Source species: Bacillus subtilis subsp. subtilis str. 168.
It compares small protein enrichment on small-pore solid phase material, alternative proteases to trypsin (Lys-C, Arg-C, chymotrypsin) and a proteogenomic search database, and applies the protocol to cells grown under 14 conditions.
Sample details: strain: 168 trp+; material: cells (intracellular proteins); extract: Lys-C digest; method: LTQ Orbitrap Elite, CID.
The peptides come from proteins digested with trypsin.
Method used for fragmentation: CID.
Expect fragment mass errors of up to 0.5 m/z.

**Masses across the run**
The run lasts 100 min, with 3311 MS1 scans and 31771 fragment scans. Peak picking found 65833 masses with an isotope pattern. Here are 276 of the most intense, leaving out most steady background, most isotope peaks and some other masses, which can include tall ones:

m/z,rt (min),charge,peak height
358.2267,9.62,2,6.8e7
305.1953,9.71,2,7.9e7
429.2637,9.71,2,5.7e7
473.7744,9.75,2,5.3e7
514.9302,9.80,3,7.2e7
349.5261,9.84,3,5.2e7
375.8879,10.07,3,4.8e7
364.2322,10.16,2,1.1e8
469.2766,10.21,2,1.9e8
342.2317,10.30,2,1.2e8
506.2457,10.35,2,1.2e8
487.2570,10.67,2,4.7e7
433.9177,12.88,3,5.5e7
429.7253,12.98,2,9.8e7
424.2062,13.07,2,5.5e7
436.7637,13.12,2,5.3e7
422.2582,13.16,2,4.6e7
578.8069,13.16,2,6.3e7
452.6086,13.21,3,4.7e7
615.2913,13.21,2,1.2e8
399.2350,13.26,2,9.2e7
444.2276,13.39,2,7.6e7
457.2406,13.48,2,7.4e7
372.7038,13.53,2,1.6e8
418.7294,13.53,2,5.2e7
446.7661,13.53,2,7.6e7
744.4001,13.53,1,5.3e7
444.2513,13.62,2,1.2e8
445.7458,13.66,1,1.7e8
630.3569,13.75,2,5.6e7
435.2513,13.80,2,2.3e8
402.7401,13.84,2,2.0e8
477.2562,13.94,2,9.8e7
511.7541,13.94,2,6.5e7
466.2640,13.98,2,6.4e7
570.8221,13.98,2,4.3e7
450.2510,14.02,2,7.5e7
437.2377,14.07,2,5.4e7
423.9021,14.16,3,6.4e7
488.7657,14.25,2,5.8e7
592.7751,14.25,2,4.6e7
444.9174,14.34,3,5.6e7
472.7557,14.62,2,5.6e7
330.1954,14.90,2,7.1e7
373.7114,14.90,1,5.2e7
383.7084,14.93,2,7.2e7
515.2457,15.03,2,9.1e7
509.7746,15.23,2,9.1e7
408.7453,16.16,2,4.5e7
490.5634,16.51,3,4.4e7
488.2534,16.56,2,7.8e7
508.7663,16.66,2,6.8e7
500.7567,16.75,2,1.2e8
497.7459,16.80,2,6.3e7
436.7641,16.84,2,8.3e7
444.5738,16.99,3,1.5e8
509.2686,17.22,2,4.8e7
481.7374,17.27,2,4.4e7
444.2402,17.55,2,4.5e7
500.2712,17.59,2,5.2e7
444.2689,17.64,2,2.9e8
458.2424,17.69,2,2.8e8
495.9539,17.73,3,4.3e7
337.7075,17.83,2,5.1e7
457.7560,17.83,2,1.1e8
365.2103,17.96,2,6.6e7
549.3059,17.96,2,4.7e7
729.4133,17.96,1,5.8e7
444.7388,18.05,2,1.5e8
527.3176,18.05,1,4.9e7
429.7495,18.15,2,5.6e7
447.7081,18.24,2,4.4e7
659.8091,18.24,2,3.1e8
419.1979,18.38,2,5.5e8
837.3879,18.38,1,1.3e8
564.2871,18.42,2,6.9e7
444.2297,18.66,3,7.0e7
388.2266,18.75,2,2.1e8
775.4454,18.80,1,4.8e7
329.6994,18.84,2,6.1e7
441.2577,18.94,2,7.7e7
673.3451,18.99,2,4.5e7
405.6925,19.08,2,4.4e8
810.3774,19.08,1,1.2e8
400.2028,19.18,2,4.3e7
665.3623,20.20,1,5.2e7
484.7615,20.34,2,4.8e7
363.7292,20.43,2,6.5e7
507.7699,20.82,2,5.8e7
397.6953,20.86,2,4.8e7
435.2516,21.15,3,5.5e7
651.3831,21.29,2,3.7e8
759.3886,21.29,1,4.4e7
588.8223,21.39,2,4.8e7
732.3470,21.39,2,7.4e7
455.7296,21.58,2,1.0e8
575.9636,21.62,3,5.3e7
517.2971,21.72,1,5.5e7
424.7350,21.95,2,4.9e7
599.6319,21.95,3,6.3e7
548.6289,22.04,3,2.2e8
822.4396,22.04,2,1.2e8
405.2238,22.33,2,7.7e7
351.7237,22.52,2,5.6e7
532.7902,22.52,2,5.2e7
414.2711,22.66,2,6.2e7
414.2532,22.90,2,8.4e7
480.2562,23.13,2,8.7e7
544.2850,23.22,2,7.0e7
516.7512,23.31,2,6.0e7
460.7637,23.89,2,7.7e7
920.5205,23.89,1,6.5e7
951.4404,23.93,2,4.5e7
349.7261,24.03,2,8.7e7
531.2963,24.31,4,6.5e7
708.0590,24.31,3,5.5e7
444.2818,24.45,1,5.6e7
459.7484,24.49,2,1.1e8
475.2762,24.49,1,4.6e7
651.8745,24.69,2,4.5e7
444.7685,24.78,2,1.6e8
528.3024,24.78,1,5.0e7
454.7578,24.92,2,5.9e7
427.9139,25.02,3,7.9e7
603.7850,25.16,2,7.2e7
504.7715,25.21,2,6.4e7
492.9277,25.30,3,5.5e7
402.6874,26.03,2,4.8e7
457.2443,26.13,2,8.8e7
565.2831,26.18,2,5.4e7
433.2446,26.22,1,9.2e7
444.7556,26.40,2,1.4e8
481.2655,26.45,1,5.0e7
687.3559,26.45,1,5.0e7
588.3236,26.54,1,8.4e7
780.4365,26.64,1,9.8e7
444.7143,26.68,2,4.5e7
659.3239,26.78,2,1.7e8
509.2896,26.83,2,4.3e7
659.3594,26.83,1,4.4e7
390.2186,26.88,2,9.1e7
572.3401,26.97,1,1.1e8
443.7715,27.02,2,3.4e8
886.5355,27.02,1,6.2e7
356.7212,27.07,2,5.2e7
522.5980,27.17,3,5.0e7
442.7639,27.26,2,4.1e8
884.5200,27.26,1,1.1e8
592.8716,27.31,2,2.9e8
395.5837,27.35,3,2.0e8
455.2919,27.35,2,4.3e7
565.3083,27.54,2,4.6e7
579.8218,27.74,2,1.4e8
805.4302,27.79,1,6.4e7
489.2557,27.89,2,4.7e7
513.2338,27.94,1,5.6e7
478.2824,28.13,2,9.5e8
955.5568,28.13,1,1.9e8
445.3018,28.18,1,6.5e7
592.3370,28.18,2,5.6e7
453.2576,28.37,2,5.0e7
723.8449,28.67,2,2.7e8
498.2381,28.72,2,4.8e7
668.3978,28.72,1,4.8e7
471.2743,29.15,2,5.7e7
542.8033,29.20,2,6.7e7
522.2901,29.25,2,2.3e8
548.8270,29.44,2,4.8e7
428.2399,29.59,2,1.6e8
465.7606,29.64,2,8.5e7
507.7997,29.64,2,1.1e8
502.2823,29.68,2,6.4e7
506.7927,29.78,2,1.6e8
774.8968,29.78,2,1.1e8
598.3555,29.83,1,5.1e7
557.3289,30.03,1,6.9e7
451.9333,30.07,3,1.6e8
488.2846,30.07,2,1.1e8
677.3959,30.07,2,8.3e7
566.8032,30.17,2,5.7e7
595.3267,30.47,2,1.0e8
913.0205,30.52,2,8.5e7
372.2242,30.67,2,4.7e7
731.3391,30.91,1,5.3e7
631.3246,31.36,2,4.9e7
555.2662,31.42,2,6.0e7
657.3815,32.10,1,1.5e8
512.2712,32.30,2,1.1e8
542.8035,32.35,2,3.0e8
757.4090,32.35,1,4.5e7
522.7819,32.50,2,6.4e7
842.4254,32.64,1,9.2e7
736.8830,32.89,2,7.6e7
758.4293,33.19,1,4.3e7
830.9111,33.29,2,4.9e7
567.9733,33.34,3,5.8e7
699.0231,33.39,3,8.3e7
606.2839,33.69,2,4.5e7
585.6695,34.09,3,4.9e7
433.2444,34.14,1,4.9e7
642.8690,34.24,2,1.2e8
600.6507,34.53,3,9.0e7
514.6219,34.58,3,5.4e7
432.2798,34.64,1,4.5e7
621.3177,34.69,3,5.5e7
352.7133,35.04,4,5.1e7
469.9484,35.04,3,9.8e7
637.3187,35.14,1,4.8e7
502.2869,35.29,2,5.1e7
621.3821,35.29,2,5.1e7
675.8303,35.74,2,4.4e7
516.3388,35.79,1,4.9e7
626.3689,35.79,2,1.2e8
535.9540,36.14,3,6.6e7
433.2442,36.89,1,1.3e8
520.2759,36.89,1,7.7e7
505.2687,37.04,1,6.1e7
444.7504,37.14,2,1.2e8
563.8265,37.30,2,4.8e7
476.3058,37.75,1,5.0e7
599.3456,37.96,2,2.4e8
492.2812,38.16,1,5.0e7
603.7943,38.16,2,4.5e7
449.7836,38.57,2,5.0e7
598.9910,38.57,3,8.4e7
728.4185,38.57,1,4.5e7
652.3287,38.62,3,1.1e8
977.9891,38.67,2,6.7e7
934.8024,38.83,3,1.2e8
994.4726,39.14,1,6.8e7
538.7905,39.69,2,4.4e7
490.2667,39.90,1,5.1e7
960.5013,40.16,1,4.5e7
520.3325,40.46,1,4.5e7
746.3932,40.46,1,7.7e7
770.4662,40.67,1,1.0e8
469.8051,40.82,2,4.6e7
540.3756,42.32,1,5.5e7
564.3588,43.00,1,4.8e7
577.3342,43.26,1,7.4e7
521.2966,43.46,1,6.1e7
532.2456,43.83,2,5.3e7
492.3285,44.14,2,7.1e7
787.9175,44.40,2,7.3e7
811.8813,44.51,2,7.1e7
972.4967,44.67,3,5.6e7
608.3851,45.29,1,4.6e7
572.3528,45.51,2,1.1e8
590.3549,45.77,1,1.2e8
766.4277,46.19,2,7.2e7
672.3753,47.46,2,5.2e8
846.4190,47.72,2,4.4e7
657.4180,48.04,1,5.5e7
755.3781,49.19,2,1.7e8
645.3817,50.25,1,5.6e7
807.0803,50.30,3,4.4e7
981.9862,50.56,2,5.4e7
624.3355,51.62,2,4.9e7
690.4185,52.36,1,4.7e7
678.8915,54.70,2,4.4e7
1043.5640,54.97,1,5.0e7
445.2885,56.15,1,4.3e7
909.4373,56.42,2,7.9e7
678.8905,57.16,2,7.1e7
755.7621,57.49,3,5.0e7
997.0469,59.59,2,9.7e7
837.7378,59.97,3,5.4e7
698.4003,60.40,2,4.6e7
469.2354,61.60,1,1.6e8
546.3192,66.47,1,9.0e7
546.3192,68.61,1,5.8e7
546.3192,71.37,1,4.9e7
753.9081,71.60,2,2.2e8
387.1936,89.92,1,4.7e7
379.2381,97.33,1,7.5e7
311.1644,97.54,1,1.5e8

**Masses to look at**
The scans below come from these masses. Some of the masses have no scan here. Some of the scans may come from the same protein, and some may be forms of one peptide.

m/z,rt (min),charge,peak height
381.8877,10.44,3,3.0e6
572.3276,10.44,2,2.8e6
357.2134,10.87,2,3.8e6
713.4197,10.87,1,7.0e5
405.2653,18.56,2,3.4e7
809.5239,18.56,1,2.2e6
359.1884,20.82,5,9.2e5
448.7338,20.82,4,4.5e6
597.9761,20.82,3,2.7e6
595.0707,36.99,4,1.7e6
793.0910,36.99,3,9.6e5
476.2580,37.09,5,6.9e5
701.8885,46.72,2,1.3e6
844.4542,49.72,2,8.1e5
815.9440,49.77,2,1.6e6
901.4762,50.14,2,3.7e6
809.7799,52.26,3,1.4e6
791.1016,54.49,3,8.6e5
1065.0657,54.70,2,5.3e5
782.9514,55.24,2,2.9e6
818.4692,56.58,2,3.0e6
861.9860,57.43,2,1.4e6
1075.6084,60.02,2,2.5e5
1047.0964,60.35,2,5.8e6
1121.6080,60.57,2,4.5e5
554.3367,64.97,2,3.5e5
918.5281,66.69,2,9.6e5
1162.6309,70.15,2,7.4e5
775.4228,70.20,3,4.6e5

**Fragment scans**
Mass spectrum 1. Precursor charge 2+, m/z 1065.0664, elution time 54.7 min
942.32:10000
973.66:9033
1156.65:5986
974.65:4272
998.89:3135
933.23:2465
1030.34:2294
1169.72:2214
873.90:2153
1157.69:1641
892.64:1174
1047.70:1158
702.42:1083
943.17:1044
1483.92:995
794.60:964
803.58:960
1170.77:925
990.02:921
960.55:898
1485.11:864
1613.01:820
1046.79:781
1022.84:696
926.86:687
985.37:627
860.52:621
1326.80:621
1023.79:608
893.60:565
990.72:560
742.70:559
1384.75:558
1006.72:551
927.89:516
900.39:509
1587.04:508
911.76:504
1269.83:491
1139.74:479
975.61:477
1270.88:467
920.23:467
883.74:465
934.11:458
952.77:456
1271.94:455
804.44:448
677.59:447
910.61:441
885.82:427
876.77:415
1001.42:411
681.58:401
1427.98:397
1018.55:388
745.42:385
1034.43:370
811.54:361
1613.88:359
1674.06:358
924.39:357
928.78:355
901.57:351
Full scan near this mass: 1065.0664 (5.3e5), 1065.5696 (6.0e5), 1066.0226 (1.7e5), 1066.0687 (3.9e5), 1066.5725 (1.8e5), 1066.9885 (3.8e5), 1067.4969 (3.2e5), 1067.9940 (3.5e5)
Peak assignments: b(6) 702.42 | y(7) 745.42 | b(7) 803.58 | b(7) 13C 804.44 | b(8) 860.52 | b(17)²⁺ 892.64 | b(18)-H2O²⁺ 933.23 | b(18)²⁺ 942.32 | y(9) 960.55 | b(9) 973.66 | b(9) 13C 974.65 | b(19)²⁺ 998.89 | y(11) 1156.65 | y(11) 13C 1157.69 | b(11) 1169.72 | b(11) 13C 1170.77 | y(12) 1269.83 | y(13) 1326.80 | b(13) 1384.75 | b(14) 1483.92 | b(14) 13C 1485.11 | b(15) 1613.01 | b(15) 13C 1613.88
Proposed peptide: RGVEFLTGLPVTNVEGNVID
How sure: confident
Protein: NADH dehydrogenase-like protein YjlD (yjlD, P80861)

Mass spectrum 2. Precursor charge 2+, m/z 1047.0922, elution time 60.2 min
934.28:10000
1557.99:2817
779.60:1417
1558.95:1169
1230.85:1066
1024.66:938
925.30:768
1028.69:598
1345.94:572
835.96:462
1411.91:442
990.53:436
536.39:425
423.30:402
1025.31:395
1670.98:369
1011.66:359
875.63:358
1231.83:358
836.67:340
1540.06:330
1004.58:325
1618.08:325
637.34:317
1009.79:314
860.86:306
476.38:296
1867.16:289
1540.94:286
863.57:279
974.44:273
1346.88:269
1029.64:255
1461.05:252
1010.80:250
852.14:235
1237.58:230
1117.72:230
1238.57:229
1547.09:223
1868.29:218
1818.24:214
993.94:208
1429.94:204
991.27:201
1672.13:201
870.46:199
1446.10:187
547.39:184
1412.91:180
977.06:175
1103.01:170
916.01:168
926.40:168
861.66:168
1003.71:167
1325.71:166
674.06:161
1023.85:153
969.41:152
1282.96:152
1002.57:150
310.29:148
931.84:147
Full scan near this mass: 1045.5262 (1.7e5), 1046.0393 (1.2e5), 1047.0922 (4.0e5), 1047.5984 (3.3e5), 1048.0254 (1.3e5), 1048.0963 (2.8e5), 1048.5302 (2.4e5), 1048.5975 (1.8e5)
Peak assignments: b(4) 423.30 | y(4) 476.38 | b(5) 536.39 | y(5) 547.39 | y(14)²⁺ 779.60 | b(8) 863.57 | y(8) 875.63 | y(17)²⁺ 934.28 | y(9) 1004.58 | y(10) 1117.72 | y(11) 1230.85 | y(11) 13C 1231.83 | y(12) 1345.94 | y(13) 1461.05 | y(14)-H2O 1540.06 | b(14) 1547.09 | y(14) 1557.99 | y(14) 13C 1558.95 | b(15) 1618.08 | y(15) 1670.98 | y(15) 13C 1672.13 | b(17) 1818.24 | y(17) 1867.16 | y(17) 13C 1868.29
Proposed peptide: ILPVLPDDLIERATASLEK
How sure: confident
Protein: NADH dehydrogenase-like protein YjlD (yjlD, P80861)

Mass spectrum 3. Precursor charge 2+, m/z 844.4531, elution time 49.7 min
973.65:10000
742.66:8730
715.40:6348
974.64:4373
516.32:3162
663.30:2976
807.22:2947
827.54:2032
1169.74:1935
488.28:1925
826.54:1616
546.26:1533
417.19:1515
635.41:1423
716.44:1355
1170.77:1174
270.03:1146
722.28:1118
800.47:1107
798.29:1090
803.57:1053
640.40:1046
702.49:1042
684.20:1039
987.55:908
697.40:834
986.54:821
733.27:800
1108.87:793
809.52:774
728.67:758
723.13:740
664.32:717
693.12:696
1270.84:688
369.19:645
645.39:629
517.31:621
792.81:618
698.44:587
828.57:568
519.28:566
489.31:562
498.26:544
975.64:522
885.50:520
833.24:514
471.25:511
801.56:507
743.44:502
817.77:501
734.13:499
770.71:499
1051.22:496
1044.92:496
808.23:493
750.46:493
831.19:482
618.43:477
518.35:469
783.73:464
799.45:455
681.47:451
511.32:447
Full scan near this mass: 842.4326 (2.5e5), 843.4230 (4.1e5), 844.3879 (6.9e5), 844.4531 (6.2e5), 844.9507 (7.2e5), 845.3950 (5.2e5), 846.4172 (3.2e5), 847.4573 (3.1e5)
Against scan 1, this peptide measures about 441.23 Da lighter. The peaks in common include that scan's b(6), b(7), b(9) and b(11). Moved by the same mass: scan 1's y(9) to 519.28 (y(5) here), y(11) to 715.40 (y(7) here), y(13) to 885.50 (y(9) here).
Peak assignments: y(5) 519.28 | y(6) 618.43 | y(7)-H2O 697.40 | b(6) 702.49 | y(7) 715.40 | y(7) 13C 716.44 | b(14)²⁺ 742.66 | b(7) 803.57 | b(15)²⁺ 807.22 | y(9) 885.50 | b(9) 973.65 | b(9) 13C 974.64 | y(10) 986.54 | b(11) 1169.74 | b(11) 13C 1170.77 | b(12) 1270.84
Proposed peptide: RGVEFLTGLPVTNVEG
How sure: confident
Protein: NADH dehydrogenase-like protein YjlD (yjlD, P80861)

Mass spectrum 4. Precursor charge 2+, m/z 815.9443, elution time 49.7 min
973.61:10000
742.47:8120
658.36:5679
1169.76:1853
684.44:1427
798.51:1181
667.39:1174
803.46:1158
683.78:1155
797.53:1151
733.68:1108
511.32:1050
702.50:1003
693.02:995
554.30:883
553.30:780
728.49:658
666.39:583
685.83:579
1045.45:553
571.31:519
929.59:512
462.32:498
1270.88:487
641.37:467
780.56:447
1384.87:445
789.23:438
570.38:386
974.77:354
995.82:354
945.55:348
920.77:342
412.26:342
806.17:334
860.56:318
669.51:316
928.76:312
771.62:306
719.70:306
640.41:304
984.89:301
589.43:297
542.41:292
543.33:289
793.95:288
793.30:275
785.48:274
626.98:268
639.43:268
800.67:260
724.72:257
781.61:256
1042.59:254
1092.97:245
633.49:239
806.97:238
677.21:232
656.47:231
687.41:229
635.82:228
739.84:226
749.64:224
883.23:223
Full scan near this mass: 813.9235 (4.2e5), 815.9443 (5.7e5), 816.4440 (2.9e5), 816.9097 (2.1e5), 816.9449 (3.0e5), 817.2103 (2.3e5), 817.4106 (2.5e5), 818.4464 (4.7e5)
Relative to scan 3, the neutral mass is about 57.02 Da lighter. The peaks in common include that scan's b(6), b(7), b(9), b(11), b(12) and b(14)²⁺. Moved by the same mass: scan 3's y(5) to 462.32 (y(4) here), y(7) to 658.36 (y(6) here), y(10) to 929.59 (y(9) here).
Peak assignments: y(4) 462.32 | b(5)-H2O 571.31 | b(5) 589.43 | y(6)-H2O 640.41 | y(6)-NH3 641.37 | y(6) 658.36 | b(6)-H2O 684.44 | b(13)²⁺ 693.02 | b(6) 702.50 | b(14)-H2O²⁺ 733.68 | b(14)²⁺ 742.47 | y(7) 771.62 | b(7)-H2O 785.48 | b(7) 803.46 | b(8) 860.56 | y(9) 929.59 | b(9) 973.61 | b(9) 13C 974.77 | b(11) 1169.76 | b(12) 1270.88 | b(13) 1384.87
Proposed peptide: RGVEFLTGLPVTNVE
How sure: confident
Protein: NADH dehydrogenase-like protein YjlD (yjlD, P80861)

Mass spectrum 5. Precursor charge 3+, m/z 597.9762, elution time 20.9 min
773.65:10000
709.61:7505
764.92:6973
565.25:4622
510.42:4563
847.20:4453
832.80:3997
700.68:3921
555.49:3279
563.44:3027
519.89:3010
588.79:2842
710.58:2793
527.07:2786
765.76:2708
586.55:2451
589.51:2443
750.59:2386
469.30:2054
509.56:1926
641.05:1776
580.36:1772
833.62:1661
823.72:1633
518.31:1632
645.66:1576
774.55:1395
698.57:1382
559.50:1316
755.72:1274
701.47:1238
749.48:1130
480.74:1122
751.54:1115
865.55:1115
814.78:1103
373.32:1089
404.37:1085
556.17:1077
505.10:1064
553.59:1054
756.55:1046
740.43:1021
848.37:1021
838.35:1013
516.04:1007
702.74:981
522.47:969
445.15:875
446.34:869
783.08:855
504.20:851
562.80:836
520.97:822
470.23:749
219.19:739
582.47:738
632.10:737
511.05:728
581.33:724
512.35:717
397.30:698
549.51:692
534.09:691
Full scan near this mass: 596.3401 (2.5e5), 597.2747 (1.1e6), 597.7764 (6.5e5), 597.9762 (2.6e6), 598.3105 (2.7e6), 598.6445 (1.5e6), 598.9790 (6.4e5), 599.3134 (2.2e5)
Peak assignments: a(2) 219.19 | y(3) 397.30 | y(7)²⁺ 469.30 | b(4) 512.35 | y(8)²⁺ 527.07 | b(13)³⁺ 549.51 | b(9)²⁺ 555.49 | y(13)³⁺ 565.25 | y(9)-H2O²⁺ 582.47 | y(10)²⁺ 641.05 | b(11)²⁺ 698.57 | y(11)²⁺ 709.61 | b(6) 740.43 | y(12)²⁺ 773.65 | b(13)²⁺ 823.72 | y(13)²⁺ 847.20
Proposed peptide: VFQHVEDRVREYSK
How sure: confident
Protein: NADH dehydrogenase-like protein YjlD (yjlD, P80861)

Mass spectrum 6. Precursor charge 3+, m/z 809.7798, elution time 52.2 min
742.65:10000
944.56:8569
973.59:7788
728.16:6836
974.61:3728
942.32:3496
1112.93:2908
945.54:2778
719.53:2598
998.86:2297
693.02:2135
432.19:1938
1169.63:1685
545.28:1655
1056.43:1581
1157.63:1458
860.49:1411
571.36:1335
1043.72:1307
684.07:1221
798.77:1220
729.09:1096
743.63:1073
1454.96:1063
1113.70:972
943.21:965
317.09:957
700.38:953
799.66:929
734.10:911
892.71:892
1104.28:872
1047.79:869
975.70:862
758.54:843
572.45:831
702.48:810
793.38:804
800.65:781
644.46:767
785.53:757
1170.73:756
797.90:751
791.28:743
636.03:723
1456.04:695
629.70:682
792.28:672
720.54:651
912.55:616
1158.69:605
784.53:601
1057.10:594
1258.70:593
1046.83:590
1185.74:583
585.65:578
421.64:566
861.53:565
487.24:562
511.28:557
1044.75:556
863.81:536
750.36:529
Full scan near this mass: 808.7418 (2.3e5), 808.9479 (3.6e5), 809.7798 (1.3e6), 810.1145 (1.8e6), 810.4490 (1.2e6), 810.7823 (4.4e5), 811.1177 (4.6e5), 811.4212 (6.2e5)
Peak assignments: none made
Proposed peptide: no reliable match

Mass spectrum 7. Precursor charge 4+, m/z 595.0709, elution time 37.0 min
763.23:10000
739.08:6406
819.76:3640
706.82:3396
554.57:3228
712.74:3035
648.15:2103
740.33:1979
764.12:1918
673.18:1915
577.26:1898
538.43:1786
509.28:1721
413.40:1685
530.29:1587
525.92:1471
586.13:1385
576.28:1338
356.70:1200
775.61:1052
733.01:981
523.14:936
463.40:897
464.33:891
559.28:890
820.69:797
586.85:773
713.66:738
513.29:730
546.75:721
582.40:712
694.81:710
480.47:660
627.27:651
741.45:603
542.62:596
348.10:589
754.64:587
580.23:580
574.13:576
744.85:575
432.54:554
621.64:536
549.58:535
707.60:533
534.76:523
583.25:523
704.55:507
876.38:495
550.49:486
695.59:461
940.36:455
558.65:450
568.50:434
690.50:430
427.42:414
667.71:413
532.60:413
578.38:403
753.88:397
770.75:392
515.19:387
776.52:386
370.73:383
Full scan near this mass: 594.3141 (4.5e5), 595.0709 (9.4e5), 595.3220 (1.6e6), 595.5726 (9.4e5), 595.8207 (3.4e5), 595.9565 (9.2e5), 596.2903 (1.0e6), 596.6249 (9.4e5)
Peak assignments: y(14)³⁺ 509.28 | y(10)²⁺ 523.14 | y(5)-NH3 559.28 | y(5) 576.28 | b(5) 627.27 | y(12)²⁺ 648.15 | y(19)³⁺ 706.82 | y(13)²⁺ 712.74 | y(20)³⁺ 739.08 | y(14)²⁺ 763.23 | y(8) 775.61 | y(8) 13C 776.52 | y(15)²⁺ 819.76
Proposed peptide: YPTHQIITELHRLAAGNVSEK
How sure: confident
Protein: NADH dehydrogenase-like protein YjlD (yjlD, P80861)

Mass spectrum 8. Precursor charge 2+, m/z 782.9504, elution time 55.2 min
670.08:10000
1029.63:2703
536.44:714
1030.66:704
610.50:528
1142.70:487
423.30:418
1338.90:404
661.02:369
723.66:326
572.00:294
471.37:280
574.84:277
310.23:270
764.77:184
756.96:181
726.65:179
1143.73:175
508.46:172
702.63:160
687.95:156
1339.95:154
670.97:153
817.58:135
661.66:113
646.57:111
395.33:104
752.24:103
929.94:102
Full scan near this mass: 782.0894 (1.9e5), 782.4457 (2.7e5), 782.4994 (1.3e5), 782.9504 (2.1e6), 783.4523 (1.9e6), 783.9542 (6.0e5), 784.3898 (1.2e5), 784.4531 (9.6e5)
Compared with scan 2, the neutral mass is about 528.28 Da lighter. The peaks in common include scan 2's b(4) and b(5). Moved by the same mass, divided by the ion's charge: that scan's y(14) to 1029.63 (y(9) here), y(15) to 1142.70 (y(10) here), y(17) to 1338.90 (y(12) here), y(17)²⁺ to 670.08 (y(12)²⁺ here).
Peak assignments: b(4) 423.30 | b(5) 536.44 | y(10)²⁺ 572.00 | y(12)-H2O²⁺ 661.02 | y(12)²⁺ 670.08 | b(13)²⁺ 723.66 | y(9) 1029.63 | y(9) 13C 1030.66 | y(10) 1142.70 | y(10) 13C 1143.73 | y(12) 1338.90 | y(12) 13C 1339.95
Proposed peptide: ILPVLPDDLIERAT
How sure: confident
Protein: NADH dehydrogenase-like protein YjlD (yjlD, P80861)

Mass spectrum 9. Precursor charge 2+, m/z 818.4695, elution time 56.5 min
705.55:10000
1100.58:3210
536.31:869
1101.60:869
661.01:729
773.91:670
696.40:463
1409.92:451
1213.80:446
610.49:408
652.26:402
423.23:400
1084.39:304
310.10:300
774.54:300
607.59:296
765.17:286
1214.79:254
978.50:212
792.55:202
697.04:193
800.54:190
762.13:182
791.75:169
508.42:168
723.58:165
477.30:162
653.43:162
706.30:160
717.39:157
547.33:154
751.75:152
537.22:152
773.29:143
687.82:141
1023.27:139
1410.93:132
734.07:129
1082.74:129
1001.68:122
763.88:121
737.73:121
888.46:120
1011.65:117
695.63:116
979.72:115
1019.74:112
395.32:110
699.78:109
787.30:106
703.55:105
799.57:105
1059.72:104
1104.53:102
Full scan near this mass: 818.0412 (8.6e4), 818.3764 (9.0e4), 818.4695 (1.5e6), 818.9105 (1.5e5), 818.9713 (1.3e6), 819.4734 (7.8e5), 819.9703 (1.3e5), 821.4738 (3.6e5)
Relative to scan 8, this peptide measures about 71.04 Da heavier. Recurring here: scan 8's b(4) and b(5). Shifted by that mass, divided by the ion's charge: scan 8's y(9) to 1100.58 (y(10) here), y(10) to 1213.80 (y(11) here), y(10)²⁺ to 607.59 (y(11)²⁺ here), y(12) to 1409.92 (y(13) here), y(12)²⁺ to 705.55 (y(13)²⁺ here).
Peak assignments: b(4) 423.23 | b(5) 536.31 | b(5) 13C 537.22 | y(11)²⁺ 607.59 | y(13)-H2O²⁺ 696.40 | y(13)²⁺ 705.55 | y(10) 1100.58 | y(10) 13C 1101.60 | y(11) 1213.80 | y(11) 13C 1214.79 | y(13) 1409.92 | y(13) 13C 1410.93
Proposed peptide: ILPVLPDDLIERATA
How sure: confident
Protein: NADH dehydrogenase-like protein YjlD (yjlD, P80861)

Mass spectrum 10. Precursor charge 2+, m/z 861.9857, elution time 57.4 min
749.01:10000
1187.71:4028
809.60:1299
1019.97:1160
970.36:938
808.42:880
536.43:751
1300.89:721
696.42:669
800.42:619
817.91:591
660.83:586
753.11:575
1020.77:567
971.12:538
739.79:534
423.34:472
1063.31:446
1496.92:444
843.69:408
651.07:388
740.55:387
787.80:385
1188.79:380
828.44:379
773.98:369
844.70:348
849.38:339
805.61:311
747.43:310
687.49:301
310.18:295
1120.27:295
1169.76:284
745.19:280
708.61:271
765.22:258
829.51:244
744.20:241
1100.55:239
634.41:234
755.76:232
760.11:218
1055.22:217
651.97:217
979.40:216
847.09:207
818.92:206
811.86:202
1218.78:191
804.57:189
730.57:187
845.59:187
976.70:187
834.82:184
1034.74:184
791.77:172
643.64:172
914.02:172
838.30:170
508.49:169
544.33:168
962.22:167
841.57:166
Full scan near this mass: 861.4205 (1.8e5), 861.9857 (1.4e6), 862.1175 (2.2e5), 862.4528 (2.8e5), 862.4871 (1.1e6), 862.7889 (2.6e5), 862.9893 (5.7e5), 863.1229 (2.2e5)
Relative to scan 9, this peptide measures about 87.03 Da heavier. Shared peaks include scan 9's b(4) and b(5). Shifted by that mass, divided by the ion's charge: scan 9's y(10) to 1187.71 (y(11) here), y(11) to 1300.89 (y(12) here), y(11)²⁺ to 651.07 (y(12)²⁺ here), y(13) to 1496.92 (y(14) here), y(13)²⁺ to 749.01 (y(14)²⁺ here).
Peak assignments: b(4) 423.34 | b(5) 536.43 | y(6) 634.41 | y(12)²⁺ 651.07 | y(7) 747.43 | y(14)²⁺ 749.01 | y(15)²⁺ 805.61 | b(15)²⁺ 809.60 | b(9) 976.70 | y(11)-H2O 1169.76 | y(11) 1187.71 | y(11) 13C 1188.79 | b(11) 1218.78 | y(12) 1300.89 | y(14) 1496.92
Proposed peptide: ILPVLPDDLIERATAS
How sure: confident
Protein: NADH dehydrogenase-like protein YjlD (yjlD, P80861)

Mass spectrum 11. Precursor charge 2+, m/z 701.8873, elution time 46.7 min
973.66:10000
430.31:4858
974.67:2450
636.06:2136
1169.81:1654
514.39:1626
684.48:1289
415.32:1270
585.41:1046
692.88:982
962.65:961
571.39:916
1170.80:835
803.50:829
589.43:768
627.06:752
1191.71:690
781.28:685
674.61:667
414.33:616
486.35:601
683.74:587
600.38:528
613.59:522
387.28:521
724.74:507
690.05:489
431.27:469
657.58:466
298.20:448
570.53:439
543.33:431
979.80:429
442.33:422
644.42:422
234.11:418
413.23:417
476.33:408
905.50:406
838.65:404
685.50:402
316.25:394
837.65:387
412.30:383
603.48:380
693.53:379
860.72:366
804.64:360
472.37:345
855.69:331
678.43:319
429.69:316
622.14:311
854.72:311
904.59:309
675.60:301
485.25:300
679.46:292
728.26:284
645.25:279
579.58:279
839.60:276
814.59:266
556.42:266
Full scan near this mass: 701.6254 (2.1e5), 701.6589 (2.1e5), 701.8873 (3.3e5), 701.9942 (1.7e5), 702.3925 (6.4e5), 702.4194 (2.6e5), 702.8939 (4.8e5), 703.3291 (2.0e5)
Against scan 4, this peptide measures about 228.11 Da lighter. Shared peaks include scan 4's b(5), b(7), b(9) and b(11). Shifted by that mass: scan 4's y(4) to 234.11 (y(2) here), y(6) to 430.31 (y(4) here), y(7) to 543.33 (y(5) here).
Peak assignments: y(2) 234.11 | y(3)-NH3 316.25 | y(4)-H2O 412.30 | y(4)-NH3 413.23 | a(4) 414.33 | y(4) 430.31 | y(4) 13C 431.27 | b(4) 442.33 | y(5) 543.33 | b(5)-H2O 571.39 | b(11)²⁺ 585.41 | b(5) 589.43 | y(6) 600.38 | b(12)²⁺ 636.06 | b(6)-H2O or y(7)-NH3 684.48 | parent-H2O²⁺ 692.88 | b(7) 803.50 | b(7) 13C 804.64 | y(8) 814.59 | b(9) 973.66 | b(9) 13C 974.67 | b(11) 1169.81 | b(11) 13C 1170.80
Proposed peptide: RGVEFLTGLPVTN
How sure: confident
Protein: NADH dehydrogenase-like protein YjlD (yjlD, P80861)

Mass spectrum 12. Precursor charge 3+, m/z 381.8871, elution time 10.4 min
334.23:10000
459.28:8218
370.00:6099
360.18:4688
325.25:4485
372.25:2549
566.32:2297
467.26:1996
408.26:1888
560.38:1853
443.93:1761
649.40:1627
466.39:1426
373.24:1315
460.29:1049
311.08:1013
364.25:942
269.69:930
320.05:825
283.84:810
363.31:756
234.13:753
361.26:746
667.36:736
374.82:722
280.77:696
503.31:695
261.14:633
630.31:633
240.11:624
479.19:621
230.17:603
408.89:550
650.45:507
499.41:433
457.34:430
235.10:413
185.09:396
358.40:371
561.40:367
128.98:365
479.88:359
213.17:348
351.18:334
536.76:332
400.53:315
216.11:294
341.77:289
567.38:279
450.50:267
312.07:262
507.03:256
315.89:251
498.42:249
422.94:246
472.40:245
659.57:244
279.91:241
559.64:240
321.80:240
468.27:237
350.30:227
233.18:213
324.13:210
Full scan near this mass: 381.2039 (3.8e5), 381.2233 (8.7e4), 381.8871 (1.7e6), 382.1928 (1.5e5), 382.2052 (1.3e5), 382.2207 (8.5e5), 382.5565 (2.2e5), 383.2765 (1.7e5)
Peak assignments: y(2) 261.14 | b(5)-H2O²⁺ 283.84 | b(3)-H2O 311.08 | b(6)-H2O²⁺ 334.23 | y(3) 360.18 | y(3) 13C 361.26 | y(7)²⁺ 408.26 | y(8)²⁺ 443.93 | y(4) 459.28 | y(4) 13C 460.29 | b(4)-H2O 467.26 | y(5) 560.38 | y(5) 13C 561.40 | b(5)-H2O 566.32 | b(5)-H2O 13C 567.38
Proposed peptide: EQARVTVVNK
How sure: confident
Protein: NADH dehydrogenase-like protein YjlD (yjlD, P80861)

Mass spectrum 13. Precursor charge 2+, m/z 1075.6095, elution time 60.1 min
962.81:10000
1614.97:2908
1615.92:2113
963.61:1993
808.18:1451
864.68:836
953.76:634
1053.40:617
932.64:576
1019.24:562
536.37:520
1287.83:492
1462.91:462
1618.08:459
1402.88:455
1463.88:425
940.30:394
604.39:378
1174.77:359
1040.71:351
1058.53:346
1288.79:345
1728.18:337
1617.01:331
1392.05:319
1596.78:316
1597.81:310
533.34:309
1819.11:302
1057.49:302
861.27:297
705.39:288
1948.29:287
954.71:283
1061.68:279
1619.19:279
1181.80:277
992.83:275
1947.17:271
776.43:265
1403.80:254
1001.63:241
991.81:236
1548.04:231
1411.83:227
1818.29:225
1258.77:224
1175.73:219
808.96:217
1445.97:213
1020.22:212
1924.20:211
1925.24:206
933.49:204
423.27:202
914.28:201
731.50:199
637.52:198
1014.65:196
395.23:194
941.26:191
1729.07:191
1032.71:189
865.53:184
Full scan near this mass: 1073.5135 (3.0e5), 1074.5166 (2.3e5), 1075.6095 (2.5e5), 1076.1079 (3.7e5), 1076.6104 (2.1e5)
Against scan 2, the neutral mass is about 57.03 Da heavier. The peaks in common include scan 2's b(4), b(5), b(15) and b(17). Moved by the same mass: scan 2's y(4) to 533.34, y(5) to 604.39, y(8) to 932.64, y(9) to 1061.68, y(10) to 1174.77.
Peak assignments: b(4) 423.27 | y(4) 533.34 | b(5) 536.37 | y(5) 604.39 | y(6) 705.39 | y(7) 776.43 | y(14)²⁺ 808.18 | y(15)²⁺ 864.68 | y(16)²⁺ 914.28 | y(8) 932.64 | y(8) 13C 933.49 | y(17)²⁺ 962.81 | y(18)²⁺ 1019.24 | y(9) 1061.68 | y(10) 1174.77 | y(10) 13C 1175.73 | y(11) 1287.83 | y(11) 13C 1288.79 | y(12) 1402.88 | y(12) 13C 1403.80 | b(13) 1445.97 | y(14) 1614.97 | y(14) 13C 1615.92 | b(15) 1618.08 | b(15) 13C 1619.19 | b(17) 1818.29 | b(17) 13C 1819.11 | y(17) 1924.20 | y(17) 13C 1925.24
Proposed peptide: ILPVLPDDLIERATASLE(+57.02)K
How sure: possible
Other candidates: ILPVLPDDLIERATASLEK(+57.02) - unlikely
Localization is not certain.
Protein: NADH dehydrogenase-like protein YjlD (yjlD, P80861), if the peptide is right

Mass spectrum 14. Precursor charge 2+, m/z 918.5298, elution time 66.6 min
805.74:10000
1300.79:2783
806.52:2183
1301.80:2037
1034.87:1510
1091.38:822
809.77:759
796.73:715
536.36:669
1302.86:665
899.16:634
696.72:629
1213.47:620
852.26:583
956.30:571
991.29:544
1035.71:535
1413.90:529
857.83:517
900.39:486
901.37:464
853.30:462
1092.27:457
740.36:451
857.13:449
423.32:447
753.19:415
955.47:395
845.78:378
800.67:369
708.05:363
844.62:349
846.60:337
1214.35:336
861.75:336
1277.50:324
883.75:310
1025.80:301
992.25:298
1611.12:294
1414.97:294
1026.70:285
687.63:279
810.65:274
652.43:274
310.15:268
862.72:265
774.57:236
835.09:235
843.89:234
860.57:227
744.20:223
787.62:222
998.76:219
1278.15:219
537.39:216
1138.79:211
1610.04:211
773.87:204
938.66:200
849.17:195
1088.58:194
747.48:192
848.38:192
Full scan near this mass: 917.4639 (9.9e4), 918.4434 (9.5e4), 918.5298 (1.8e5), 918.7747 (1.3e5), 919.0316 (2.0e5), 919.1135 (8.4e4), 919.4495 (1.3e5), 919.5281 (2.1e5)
Against scan 10, this peptide measures about 113.09 Da heavier. Recurring here: that scan's b(4). Shifted by that mass: scan 10's y(6) to 747.48 (y(7) here), y(7) to 860.57 (y(8) here), y(11) to 1300.79 (y(12) here), y(12) to 1413.90 (y(13) here), y(14) to 1610.04 (y(15) here).
Peak assignments: b(4) 423.32 | y(7) 747.48 | y(15)²⁺ 805.74 | y(8) 860.57 | y(12) 1300.79 | y(12) 13C 1301.80 | y(13) 1413.90 | y(13) 13C 1414.97 | y(15) 1610.04
Proposed peptide: ILPVLPDDLIERATASL
How sure: confident
Protein: NADH dehydrogenase-like protein YjlD (yjlD, P80861)

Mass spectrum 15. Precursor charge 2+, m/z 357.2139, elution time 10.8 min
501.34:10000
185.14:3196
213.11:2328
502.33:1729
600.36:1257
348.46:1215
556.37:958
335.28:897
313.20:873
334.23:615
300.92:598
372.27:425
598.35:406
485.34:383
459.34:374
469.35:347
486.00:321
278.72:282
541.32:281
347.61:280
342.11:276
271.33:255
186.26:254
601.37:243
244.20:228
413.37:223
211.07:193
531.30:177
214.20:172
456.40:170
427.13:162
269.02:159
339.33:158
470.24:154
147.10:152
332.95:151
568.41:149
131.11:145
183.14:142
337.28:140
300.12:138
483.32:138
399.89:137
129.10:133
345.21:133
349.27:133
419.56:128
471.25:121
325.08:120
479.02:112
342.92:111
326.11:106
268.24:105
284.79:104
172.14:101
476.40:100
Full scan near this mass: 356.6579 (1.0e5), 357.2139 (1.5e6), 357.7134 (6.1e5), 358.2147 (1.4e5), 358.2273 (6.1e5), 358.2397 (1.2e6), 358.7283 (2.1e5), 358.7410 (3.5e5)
Peak assignments: a(2) 185.14 | b(2) 213.11 | y(2) 244.20 | b(3) 342.11 | parent-H2O²⁺ 348.46 | y(4) 372.27 | b(4) 413.37 | y(5) 501.34 | y(5) 13C 502.33 | y(6) 600.36 | y(6) 13C 601.37
Proposed peptide: LVEAGPK
How sure: confident
Protein: NADH dehydrogenase-like protein YjlD (yjlD, P80861)

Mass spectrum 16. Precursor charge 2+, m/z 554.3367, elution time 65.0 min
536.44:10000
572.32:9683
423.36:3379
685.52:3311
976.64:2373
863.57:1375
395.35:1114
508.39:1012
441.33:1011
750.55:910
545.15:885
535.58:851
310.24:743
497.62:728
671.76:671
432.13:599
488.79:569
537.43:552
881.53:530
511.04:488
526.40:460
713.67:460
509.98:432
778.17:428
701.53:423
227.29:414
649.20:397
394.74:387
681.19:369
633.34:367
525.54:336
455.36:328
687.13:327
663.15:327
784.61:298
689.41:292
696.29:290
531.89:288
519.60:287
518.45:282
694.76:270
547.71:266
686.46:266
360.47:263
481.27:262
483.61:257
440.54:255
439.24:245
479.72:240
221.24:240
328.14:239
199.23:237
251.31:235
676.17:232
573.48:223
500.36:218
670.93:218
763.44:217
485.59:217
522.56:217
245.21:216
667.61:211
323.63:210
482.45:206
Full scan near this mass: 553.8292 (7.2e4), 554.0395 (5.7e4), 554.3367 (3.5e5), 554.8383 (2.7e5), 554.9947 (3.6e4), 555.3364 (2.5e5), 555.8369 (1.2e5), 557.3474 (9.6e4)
Against scan 8, this peptide measures about 457.23 Da lighter. Shared peaks include scan 8's b(4) and b(5). Moved by the same mass: scan 8's y(9) to 572.32 (y(5) here), y(10) to 685.52 (y(6) here), y(12) to 881.53 (y(8) here).
Peak assignments: a(2) 199.23 | y(2) 245.21 | a(4) 395.35 | b(4) 423.36 | a(5) 508.39 | b(5)-H2O 518.45 | b(5) 536.44 | b(5) 13C 537.43 | parent-H2O²⁺ 545.15 | y(5) 572.32 | y(5) 13C 573.48 | y(6) 685.52 | y(6) 13C 686.46 | b(8) 863.57 | y(8) 881.53 | b(9) 976.64
Proposed peptide: ILPVLPDDLI
How sure: confident
Protein: NADH dehydrogenase-like protein YjlD (yjlD, P80861)

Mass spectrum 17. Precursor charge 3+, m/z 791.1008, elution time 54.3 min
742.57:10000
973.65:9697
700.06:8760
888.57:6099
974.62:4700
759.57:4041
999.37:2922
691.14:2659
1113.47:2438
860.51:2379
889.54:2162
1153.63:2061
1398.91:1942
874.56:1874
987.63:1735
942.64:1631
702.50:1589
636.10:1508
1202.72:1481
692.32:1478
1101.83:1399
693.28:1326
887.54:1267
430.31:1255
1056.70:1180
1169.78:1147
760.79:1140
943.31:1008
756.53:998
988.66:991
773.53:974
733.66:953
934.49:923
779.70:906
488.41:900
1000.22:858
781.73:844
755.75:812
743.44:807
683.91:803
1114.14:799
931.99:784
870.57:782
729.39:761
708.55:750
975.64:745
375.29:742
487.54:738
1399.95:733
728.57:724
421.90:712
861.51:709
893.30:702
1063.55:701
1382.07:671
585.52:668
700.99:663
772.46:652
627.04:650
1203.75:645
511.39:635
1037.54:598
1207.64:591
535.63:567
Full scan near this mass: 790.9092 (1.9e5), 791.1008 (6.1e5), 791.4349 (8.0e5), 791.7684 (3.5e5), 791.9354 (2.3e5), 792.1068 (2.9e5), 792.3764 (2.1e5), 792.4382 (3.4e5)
Relative to scan 1, the neutral mass is about 242.16 Da heavier. The peaks in common include that scan's b(8), b(9), b(11), b(18)²⁺ and b(19)²⁺. Shifted by that mass: scan 1's y(7) to 987.63 (y(9) here), y(9) to 1202.72 (y(11) here), y(11) to 1398.91 (y(13) here).
Peak assignments: y(3) 375.29 | b(9)²⁺ 487.54 | y(4) 488.41 | b(11)²⁺ 585.52 | b(12)-H2O²⁺ 627.04 | b(12)²⁺ 636.10 | y(13)-H2O²⁺ 691.14 | y(13)²⁺ 700.06 | y(6) or b(6) 702.50 | b(14)-H2O²⁺ 733.66 | b(14)²⁺ 742.57 | y(14)²⁺ 756.53 | y(7) 759.57 | b(8) 860.51 | b(8) 13C 861.51 | y(8)-H2O 870.57 | y(8) 888.57 | y(8) 13C 889.54 | b(17)²⁺ 893.30 | b(18)²⁺ 942.64 | b(9) 973.65 | b(9) 13C 974.62 | y(9) 987.63 | y(9) 13C 988.66 | b(19)²⁺ 999.37 | b(20)²⁺ 1056.70 | b(21)²⁺ 1113.47 | b(11) 1169.78 | y(11) 1202.72 | y(11) 13C 1203.75 | y(13) 1398.91 | y(13) 13C 1399.95
Proposed peptide: RGVEFLTGLPVTNVEGN(+0.98)VIDLK
How sure: probable
Protein: NADH dehydrogenase-like protein YjlD (yjlD, P80861)

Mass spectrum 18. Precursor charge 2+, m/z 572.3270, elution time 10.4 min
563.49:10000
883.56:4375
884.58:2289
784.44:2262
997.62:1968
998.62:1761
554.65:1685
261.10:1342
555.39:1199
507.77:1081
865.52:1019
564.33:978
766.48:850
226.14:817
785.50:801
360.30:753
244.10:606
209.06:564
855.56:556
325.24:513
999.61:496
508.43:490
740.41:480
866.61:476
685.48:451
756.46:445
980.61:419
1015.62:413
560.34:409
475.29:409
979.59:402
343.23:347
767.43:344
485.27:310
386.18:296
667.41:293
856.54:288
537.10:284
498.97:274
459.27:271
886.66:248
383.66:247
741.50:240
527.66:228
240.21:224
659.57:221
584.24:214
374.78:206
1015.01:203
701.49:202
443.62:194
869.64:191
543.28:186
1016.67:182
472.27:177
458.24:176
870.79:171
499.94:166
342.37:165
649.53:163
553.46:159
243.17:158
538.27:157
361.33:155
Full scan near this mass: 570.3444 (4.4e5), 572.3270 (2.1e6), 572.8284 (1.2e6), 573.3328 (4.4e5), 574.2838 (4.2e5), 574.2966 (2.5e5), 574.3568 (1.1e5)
The same neutral mass as scan 12, in a different charge state and at about the same time. The peaks in common include that scan's y(2), y(3), y(4) and y(5).
Peak assignments: b(2)-H2O 240.21 | y(2)-NH3 244.10 | y(2) 261.10 | y(3) 360.30 | y(3) 13C 361.33 | y(4) 459.27 | b(4) 485.27 | y(9)²⁺ 507.77 | y(5) 560.34 | parent-H2O²⁺ 563.49 | b(5) 584.24 | y(6) 659.57 | b(6)-H2O 667.41 | b(6) 685.48 | a(7) 756.46 | b(7)-H2O 766.48 | b(7) 784.44 | b(7) 13C 785.50 | a(8) 855.56 | b(8)-H2O 865.52 | b(8) 883.56 | b(8) 13C 884.58 | y(8) 886.66 | b(9)-H2O 979.59 | b(9)-NH3 980.61 | b(9) 997.62
Proposed peptide: EQARVTVVNK
How sure: confident
Protein: NADH dehydrogenase-like protein YjlD (yjlD, P80861)

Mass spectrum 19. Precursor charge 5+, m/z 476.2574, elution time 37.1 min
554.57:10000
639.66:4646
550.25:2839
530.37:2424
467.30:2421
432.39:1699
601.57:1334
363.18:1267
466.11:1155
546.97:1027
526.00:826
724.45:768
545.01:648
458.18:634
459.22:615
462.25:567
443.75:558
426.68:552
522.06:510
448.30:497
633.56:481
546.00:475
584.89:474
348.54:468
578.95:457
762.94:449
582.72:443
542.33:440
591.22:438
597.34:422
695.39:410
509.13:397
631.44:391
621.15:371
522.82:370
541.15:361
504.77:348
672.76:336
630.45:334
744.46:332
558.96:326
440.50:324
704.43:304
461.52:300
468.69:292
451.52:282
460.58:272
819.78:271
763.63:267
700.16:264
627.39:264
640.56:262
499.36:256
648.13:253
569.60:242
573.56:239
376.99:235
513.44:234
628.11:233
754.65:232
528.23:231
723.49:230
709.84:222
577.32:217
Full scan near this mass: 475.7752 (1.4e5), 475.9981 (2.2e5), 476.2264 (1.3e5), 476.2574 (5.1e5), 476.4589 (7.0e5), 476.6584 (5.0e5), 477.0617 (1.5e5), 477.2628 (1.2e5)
Peak assignments: y(3) 363.18 | y(12)³⁺ 432.39 | y(4) 462.25 | y(15)³⁺ 546.97 | b(16)³⁺ 601.57 | b(17)³⁺ 639.66 | y(7) 704.43
Proposed peptide: YPTHQIITELHRLAAGNVSEK
How sure: confident
Protein: NADH dehydrogenase-like protein YjlD (yjlD, P80861)

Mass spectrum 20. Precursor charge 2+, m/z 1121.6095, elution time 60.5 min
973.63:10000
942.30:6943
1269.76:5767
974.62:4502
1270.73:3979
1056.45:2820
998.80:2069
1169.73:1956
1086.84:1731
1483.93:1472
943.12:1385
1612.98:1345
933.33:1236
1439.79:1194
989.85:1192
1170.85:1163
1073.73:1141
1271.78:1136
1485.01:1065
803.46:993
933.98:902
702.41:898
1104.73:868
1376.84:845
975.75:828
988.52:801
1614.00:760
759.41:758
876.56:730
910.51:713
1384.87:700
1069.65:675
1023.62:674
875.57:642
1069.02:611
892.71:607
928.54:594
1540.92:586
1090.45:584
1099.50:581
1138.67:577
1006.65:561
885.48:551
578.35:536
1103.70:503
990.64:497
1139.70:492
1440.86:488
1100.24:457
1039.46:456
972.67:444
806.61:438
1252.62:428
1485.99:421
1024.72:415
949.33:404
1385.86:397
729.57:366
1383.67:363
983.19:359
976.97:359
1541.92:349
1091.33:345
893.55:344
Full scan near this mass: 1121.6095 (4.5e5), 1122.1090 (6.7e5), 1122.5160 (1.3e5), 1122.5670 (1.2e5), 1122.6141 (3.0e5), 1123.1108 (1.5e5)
Compared with scan 1, this peptide measures about 113.09 Da heavier. Shared peaks include scan 1's b(7), b(9), b(11), b(13), b(14), b(15), b(18)²⁺ and b(19)²⁺. Shifted by that mass: scan 1's y(9) to 1073.73 (y(10) here), y(11) to 1269.76 (y(12) here), y(13) to 1439.79 (y(14) here).
Peak assignments: b(6) 702.41 | y(7) 759.41 | b(7) 803.46 | b(18)²⁺ 942.30 | y(9) 972.67 | b(9) 973.63 | b(9) 13C 974.62 | b(19)²⁺ 998.80 | y(10) 1073.73 | b(11) 1169.73 | b(11) 13C 1170.85 | y(12) 1269.76 | b(13) 1384.87 | b(13) 13C 1385.86 | y(14) 1439.79 | y(14) 13C 1440.86 | b(14) 1483.93 | b(14) 13C 1485.01 | y(15) 1540.92 | y(15) 13C 1541.92 | b(15) 1612.98 | b(15) 13C 1614.00
Proposed peptide: RGVEFLTGLPVTNVEGNVIDL
How sure: confident
Protein: NADH dehydrogenase-like protein YjlD (yjlD, P80861)

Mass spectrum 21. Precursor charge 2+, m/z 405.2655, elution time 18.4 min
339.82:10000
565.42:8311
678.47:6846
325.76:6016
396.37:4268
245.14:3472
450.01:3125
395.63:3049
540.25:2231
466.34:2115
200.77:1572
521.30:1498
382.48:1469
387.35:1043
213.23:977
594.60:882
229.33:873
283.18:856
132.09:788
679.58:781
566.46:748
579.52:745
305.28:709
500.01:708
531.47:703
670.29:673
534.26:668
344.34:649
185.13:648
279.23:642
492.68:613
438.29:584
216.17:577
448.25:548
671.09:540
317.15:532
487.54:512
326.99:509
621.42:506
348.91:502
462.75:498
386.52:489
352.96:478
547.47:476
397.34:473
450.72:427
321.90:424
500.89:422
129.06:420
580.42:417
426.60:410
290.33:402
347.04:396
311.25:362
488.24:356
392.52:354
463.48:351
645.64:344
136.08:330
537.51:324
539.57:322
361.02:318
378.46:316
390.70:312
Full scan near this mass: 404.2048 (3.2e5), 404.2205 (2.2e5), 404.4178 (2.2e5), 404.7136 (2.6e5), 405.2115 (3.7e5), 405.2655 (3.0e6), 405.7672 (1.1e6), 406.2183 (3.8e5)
Peak assignments: y(1) 132.09 | b(2) 216.17 | y(2) 245.14 | b(5)²⁺ 283.18 | b(6)²⁺ 339.82 | y(3) 344.34 | parent-H2O²⁺ 396.37 | b(4)-H2O 448.25 | b(4) 466.34 | b(5)-H2O 547.47 | b(5) 565.42 | b(5) 13C 566.46 | y(5) 594.60 | b(6) 678.47 | b(6) 13C 679.58
Proposed peptide: SKHIVIL
How sure: probable
Protein: NADH dehydrogenase-like protein YjlD (yjlD, P80861) (or a close relative)

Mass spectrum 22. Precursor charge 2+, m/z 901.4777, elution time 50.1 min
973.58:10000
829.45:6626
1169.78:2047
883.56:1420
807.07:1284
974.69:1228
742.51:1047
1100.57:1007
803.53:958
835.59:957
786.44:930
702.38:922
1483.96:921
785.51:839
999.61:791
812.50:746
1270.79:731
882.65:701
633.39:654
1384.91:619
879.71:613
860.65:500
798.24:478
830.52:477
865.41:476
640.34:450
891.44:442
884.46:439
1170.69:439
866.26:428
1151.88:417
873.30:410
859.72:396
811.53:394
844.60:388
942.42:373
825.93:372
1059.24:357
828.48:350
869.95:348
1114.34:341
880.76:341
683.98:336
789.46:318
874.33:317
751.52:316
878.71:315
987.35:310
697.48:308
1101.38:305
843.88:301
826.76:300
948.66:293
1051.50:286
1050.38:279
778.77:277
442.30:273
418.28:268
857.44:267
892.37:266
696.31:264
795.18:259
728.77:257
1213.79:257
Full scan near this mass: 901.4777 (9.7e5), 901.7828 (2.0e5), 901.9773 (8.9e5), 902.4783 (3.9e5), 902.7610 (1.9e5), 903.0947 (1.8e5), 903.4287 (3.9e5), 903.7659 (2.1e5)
Relative to scan 3, the neutral mass is about 114.05 Da heavier. Recurring here: that scan's b(6), b(7), b(9), b(11), b(12), b(14)²⁺ and b(15)²⁺. Shifted by that mass: that scan's y(5) to 633.39 (y(6) here), y(7) to 829.45 (y(8) here), y(9) to 999.61 (y(10) here), y(10) to 1100.57 (y(11) here).
Peak assignments: y(4) 418.28 | b(4) 442.30 | y(6) 633.39 | b(6) 702.38 | b(14)²⁺ 742.51 | b(7)-H2O 785.51 | b(7)-NH3 786.44 | b(7) 803.53 | b(15)²⁺ 807.07 | y(8)-H2O 811.53 | y(8)-NH3 812.50 | y(8) 829.45 | y(8) 13C 830.52 | b(16)²⁺ 835.59 | b(8) 860.65 | b(9) 973.58 | b(9) 13C 974.69 | y(10) 999.61 | y(11) 1100.57 | y(11) 13C 1101.38 | b(11) 1169.78 | b(11) 13C 1170.69 | y(12) 1213.79 | b(12) 1270.79 | b(13) 1384.91 | b(14) 1483.96
Proposed peptide: RGVEFLTGLPVTNVEGN
How sure: confident
Protein: NADH dehydrogenase-like protein YjlD (yjlD, P80861)

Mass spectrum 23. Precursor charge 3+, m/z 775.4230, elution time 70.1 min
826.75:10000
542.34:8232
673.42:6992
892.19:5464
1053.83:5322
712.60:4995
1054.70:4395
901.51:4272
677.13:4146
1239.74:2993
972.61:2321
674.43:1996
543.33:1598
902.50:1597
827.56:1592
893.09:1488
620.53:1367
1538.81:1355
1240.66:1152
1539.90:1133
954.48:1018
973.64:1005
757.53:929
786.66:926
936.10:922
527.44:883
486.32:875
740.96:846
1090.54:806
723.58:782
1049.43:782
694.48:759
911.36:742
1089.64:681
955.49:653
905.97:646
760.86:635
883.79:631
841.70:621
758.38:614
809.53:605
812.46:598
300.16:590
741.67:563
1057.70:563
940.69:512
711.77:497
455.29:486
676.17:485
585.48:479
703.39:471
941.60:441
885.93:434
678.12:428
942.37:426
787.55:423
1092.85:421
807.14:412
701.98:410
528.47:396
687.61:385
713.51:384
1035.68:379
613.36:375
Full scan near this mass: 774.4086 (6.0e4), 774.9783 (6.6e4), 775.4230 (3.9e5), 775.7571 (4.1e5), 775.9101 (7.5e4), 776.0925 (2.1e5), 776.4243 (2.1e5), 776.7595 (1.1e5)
Peak assignments: b(6) 455.29 | b(12)²⁺ 527.44 | y(5) 542.34 | y(5) 13C 543.33 | a(8) 585.48 | b(8) 613.36 | b(14)²⁺ 620.53 | y(6) 673.42 | y(6) 13C 674.43 | b(15)²⁺ 677.13 | b(9)-H2O 694.48 | b(16)²⁺ or b(9) 712.60 | y(7) 786.66 | y(7) 13C 787.55 | y(15)²⁺ 807.14 | b(18)²⁺ 826.75 | b(19)²⁺ 892.19 | y(8) 901.51 | y(8) 13C 902.50 | b(20)²⁺ 940.69 | b(11) or y(9)-H2O 954.48 | y(9) 972.61 | y(9) 13C 973.64 | b(12)-H2O 1035.68 | y(21)²⁺ 1049.43 | b(12) or b(22)²⁺ 1053.83 | b(23)²⁺ 1089.64 | b(14) 1239.74 | b(14) 13C 1240.66 | b(17) 1538.81 | b(17) 13C 1539.90
Proposed peptide: IGGGGLTGVELVGELADIMPNLAK
How sure: confident
Protein: NADH dehydrogenase-like protein YjlD (yjlD, P80861)

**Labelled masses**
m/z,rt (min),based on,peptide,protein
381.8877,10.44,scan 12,EQARVTVVNK,yjlD
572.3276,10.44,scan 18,EQARVTVVNK,yjlD
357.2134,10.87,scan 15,LVEAGPK,yjlD
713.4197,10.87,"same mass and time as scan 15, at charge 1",LVEAGPK,yjlD
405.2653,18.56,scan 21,SKHIVIL,yjlD (or a close relative)
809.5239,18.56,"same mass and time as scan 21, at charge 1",SKHIVIL,yjlD (or a close relative)
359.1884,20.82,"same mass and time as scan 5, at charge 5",VFQHVEDRVREYSK,yjlD
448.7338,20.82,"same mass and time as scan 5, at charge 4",VFQHVEDRVREYSK,yjlD
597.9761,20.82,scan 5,VFQHVEDRVREYSK,yjlD
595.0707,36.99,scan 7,YPTHQIITELHRLAAGNVSEK,yjlD
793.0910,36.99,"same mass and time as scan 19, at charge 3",YPTHQIITELHRLAAGNVSEK,yjlD
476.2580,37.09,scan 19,YPTHQIITELHRLAAGNVSEK,yjlD
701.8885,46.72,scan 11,RGVEFLTGLPVTN,yjlD
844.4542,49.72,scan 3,RGVEFLTGLPVTNVEG,yjlD
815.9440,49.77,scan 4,RGVEFLTGLPVTNVE,yjlD
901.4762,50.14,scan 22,RGVEFLTGLPVTNVEGN,yjlD
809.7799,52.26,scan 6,no label,-
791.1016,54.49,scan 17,RGVEFLTGLPVTNVEGN(+0.98)VIDLK,yjlD
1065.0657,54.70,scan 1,RGVEFLTGLPVTNVEGNVID,yjlD
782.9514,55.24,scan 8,ILPVLPDDLIERAT,yjlD
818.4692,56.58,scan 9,ILPVLPDDLIERATA,yjlD
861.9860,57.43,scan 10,ILPVLPDDLIERATAS,yjlD
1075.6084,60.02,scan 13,ILPVLPDDLIERATASLE(+57.02)K (uncertain),"yjlD, if the peptide is right"
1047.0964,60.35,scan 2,ILPVLPDDLIERATASLEK,yjlD
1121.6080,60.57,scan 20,RGVEFLTGLPVTNVEGNVIDL,yjlD
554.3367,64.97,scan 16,ILPVLPDDLI,yjlD
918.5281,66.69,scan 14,ILPVLPDDLIERATASL,yjlD
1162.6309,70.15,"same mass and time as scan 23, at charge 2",IGGGGLTGVELVGELADIMPNLAK,yjlD
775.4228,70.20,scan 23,IGGGGLTGVELVGELADIMPNLAK,yjlD

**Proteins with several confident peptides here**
- Scans 1, 2, 3, 4, 5, 7, 8, 9, 10, 11, 12, 14, 15, 16, 17, 18, 19, 20, 21, 22 and 23: 19 peptides of NADH dehydrogenase-like protein YjlD (yjlD, P80861). These scans cover residues 2-8, 28-58, 135-148, 159-182 and 195-242 of its 392 residues. 1 of the peptides could also come from a close relative. Scan 13 may belong here too.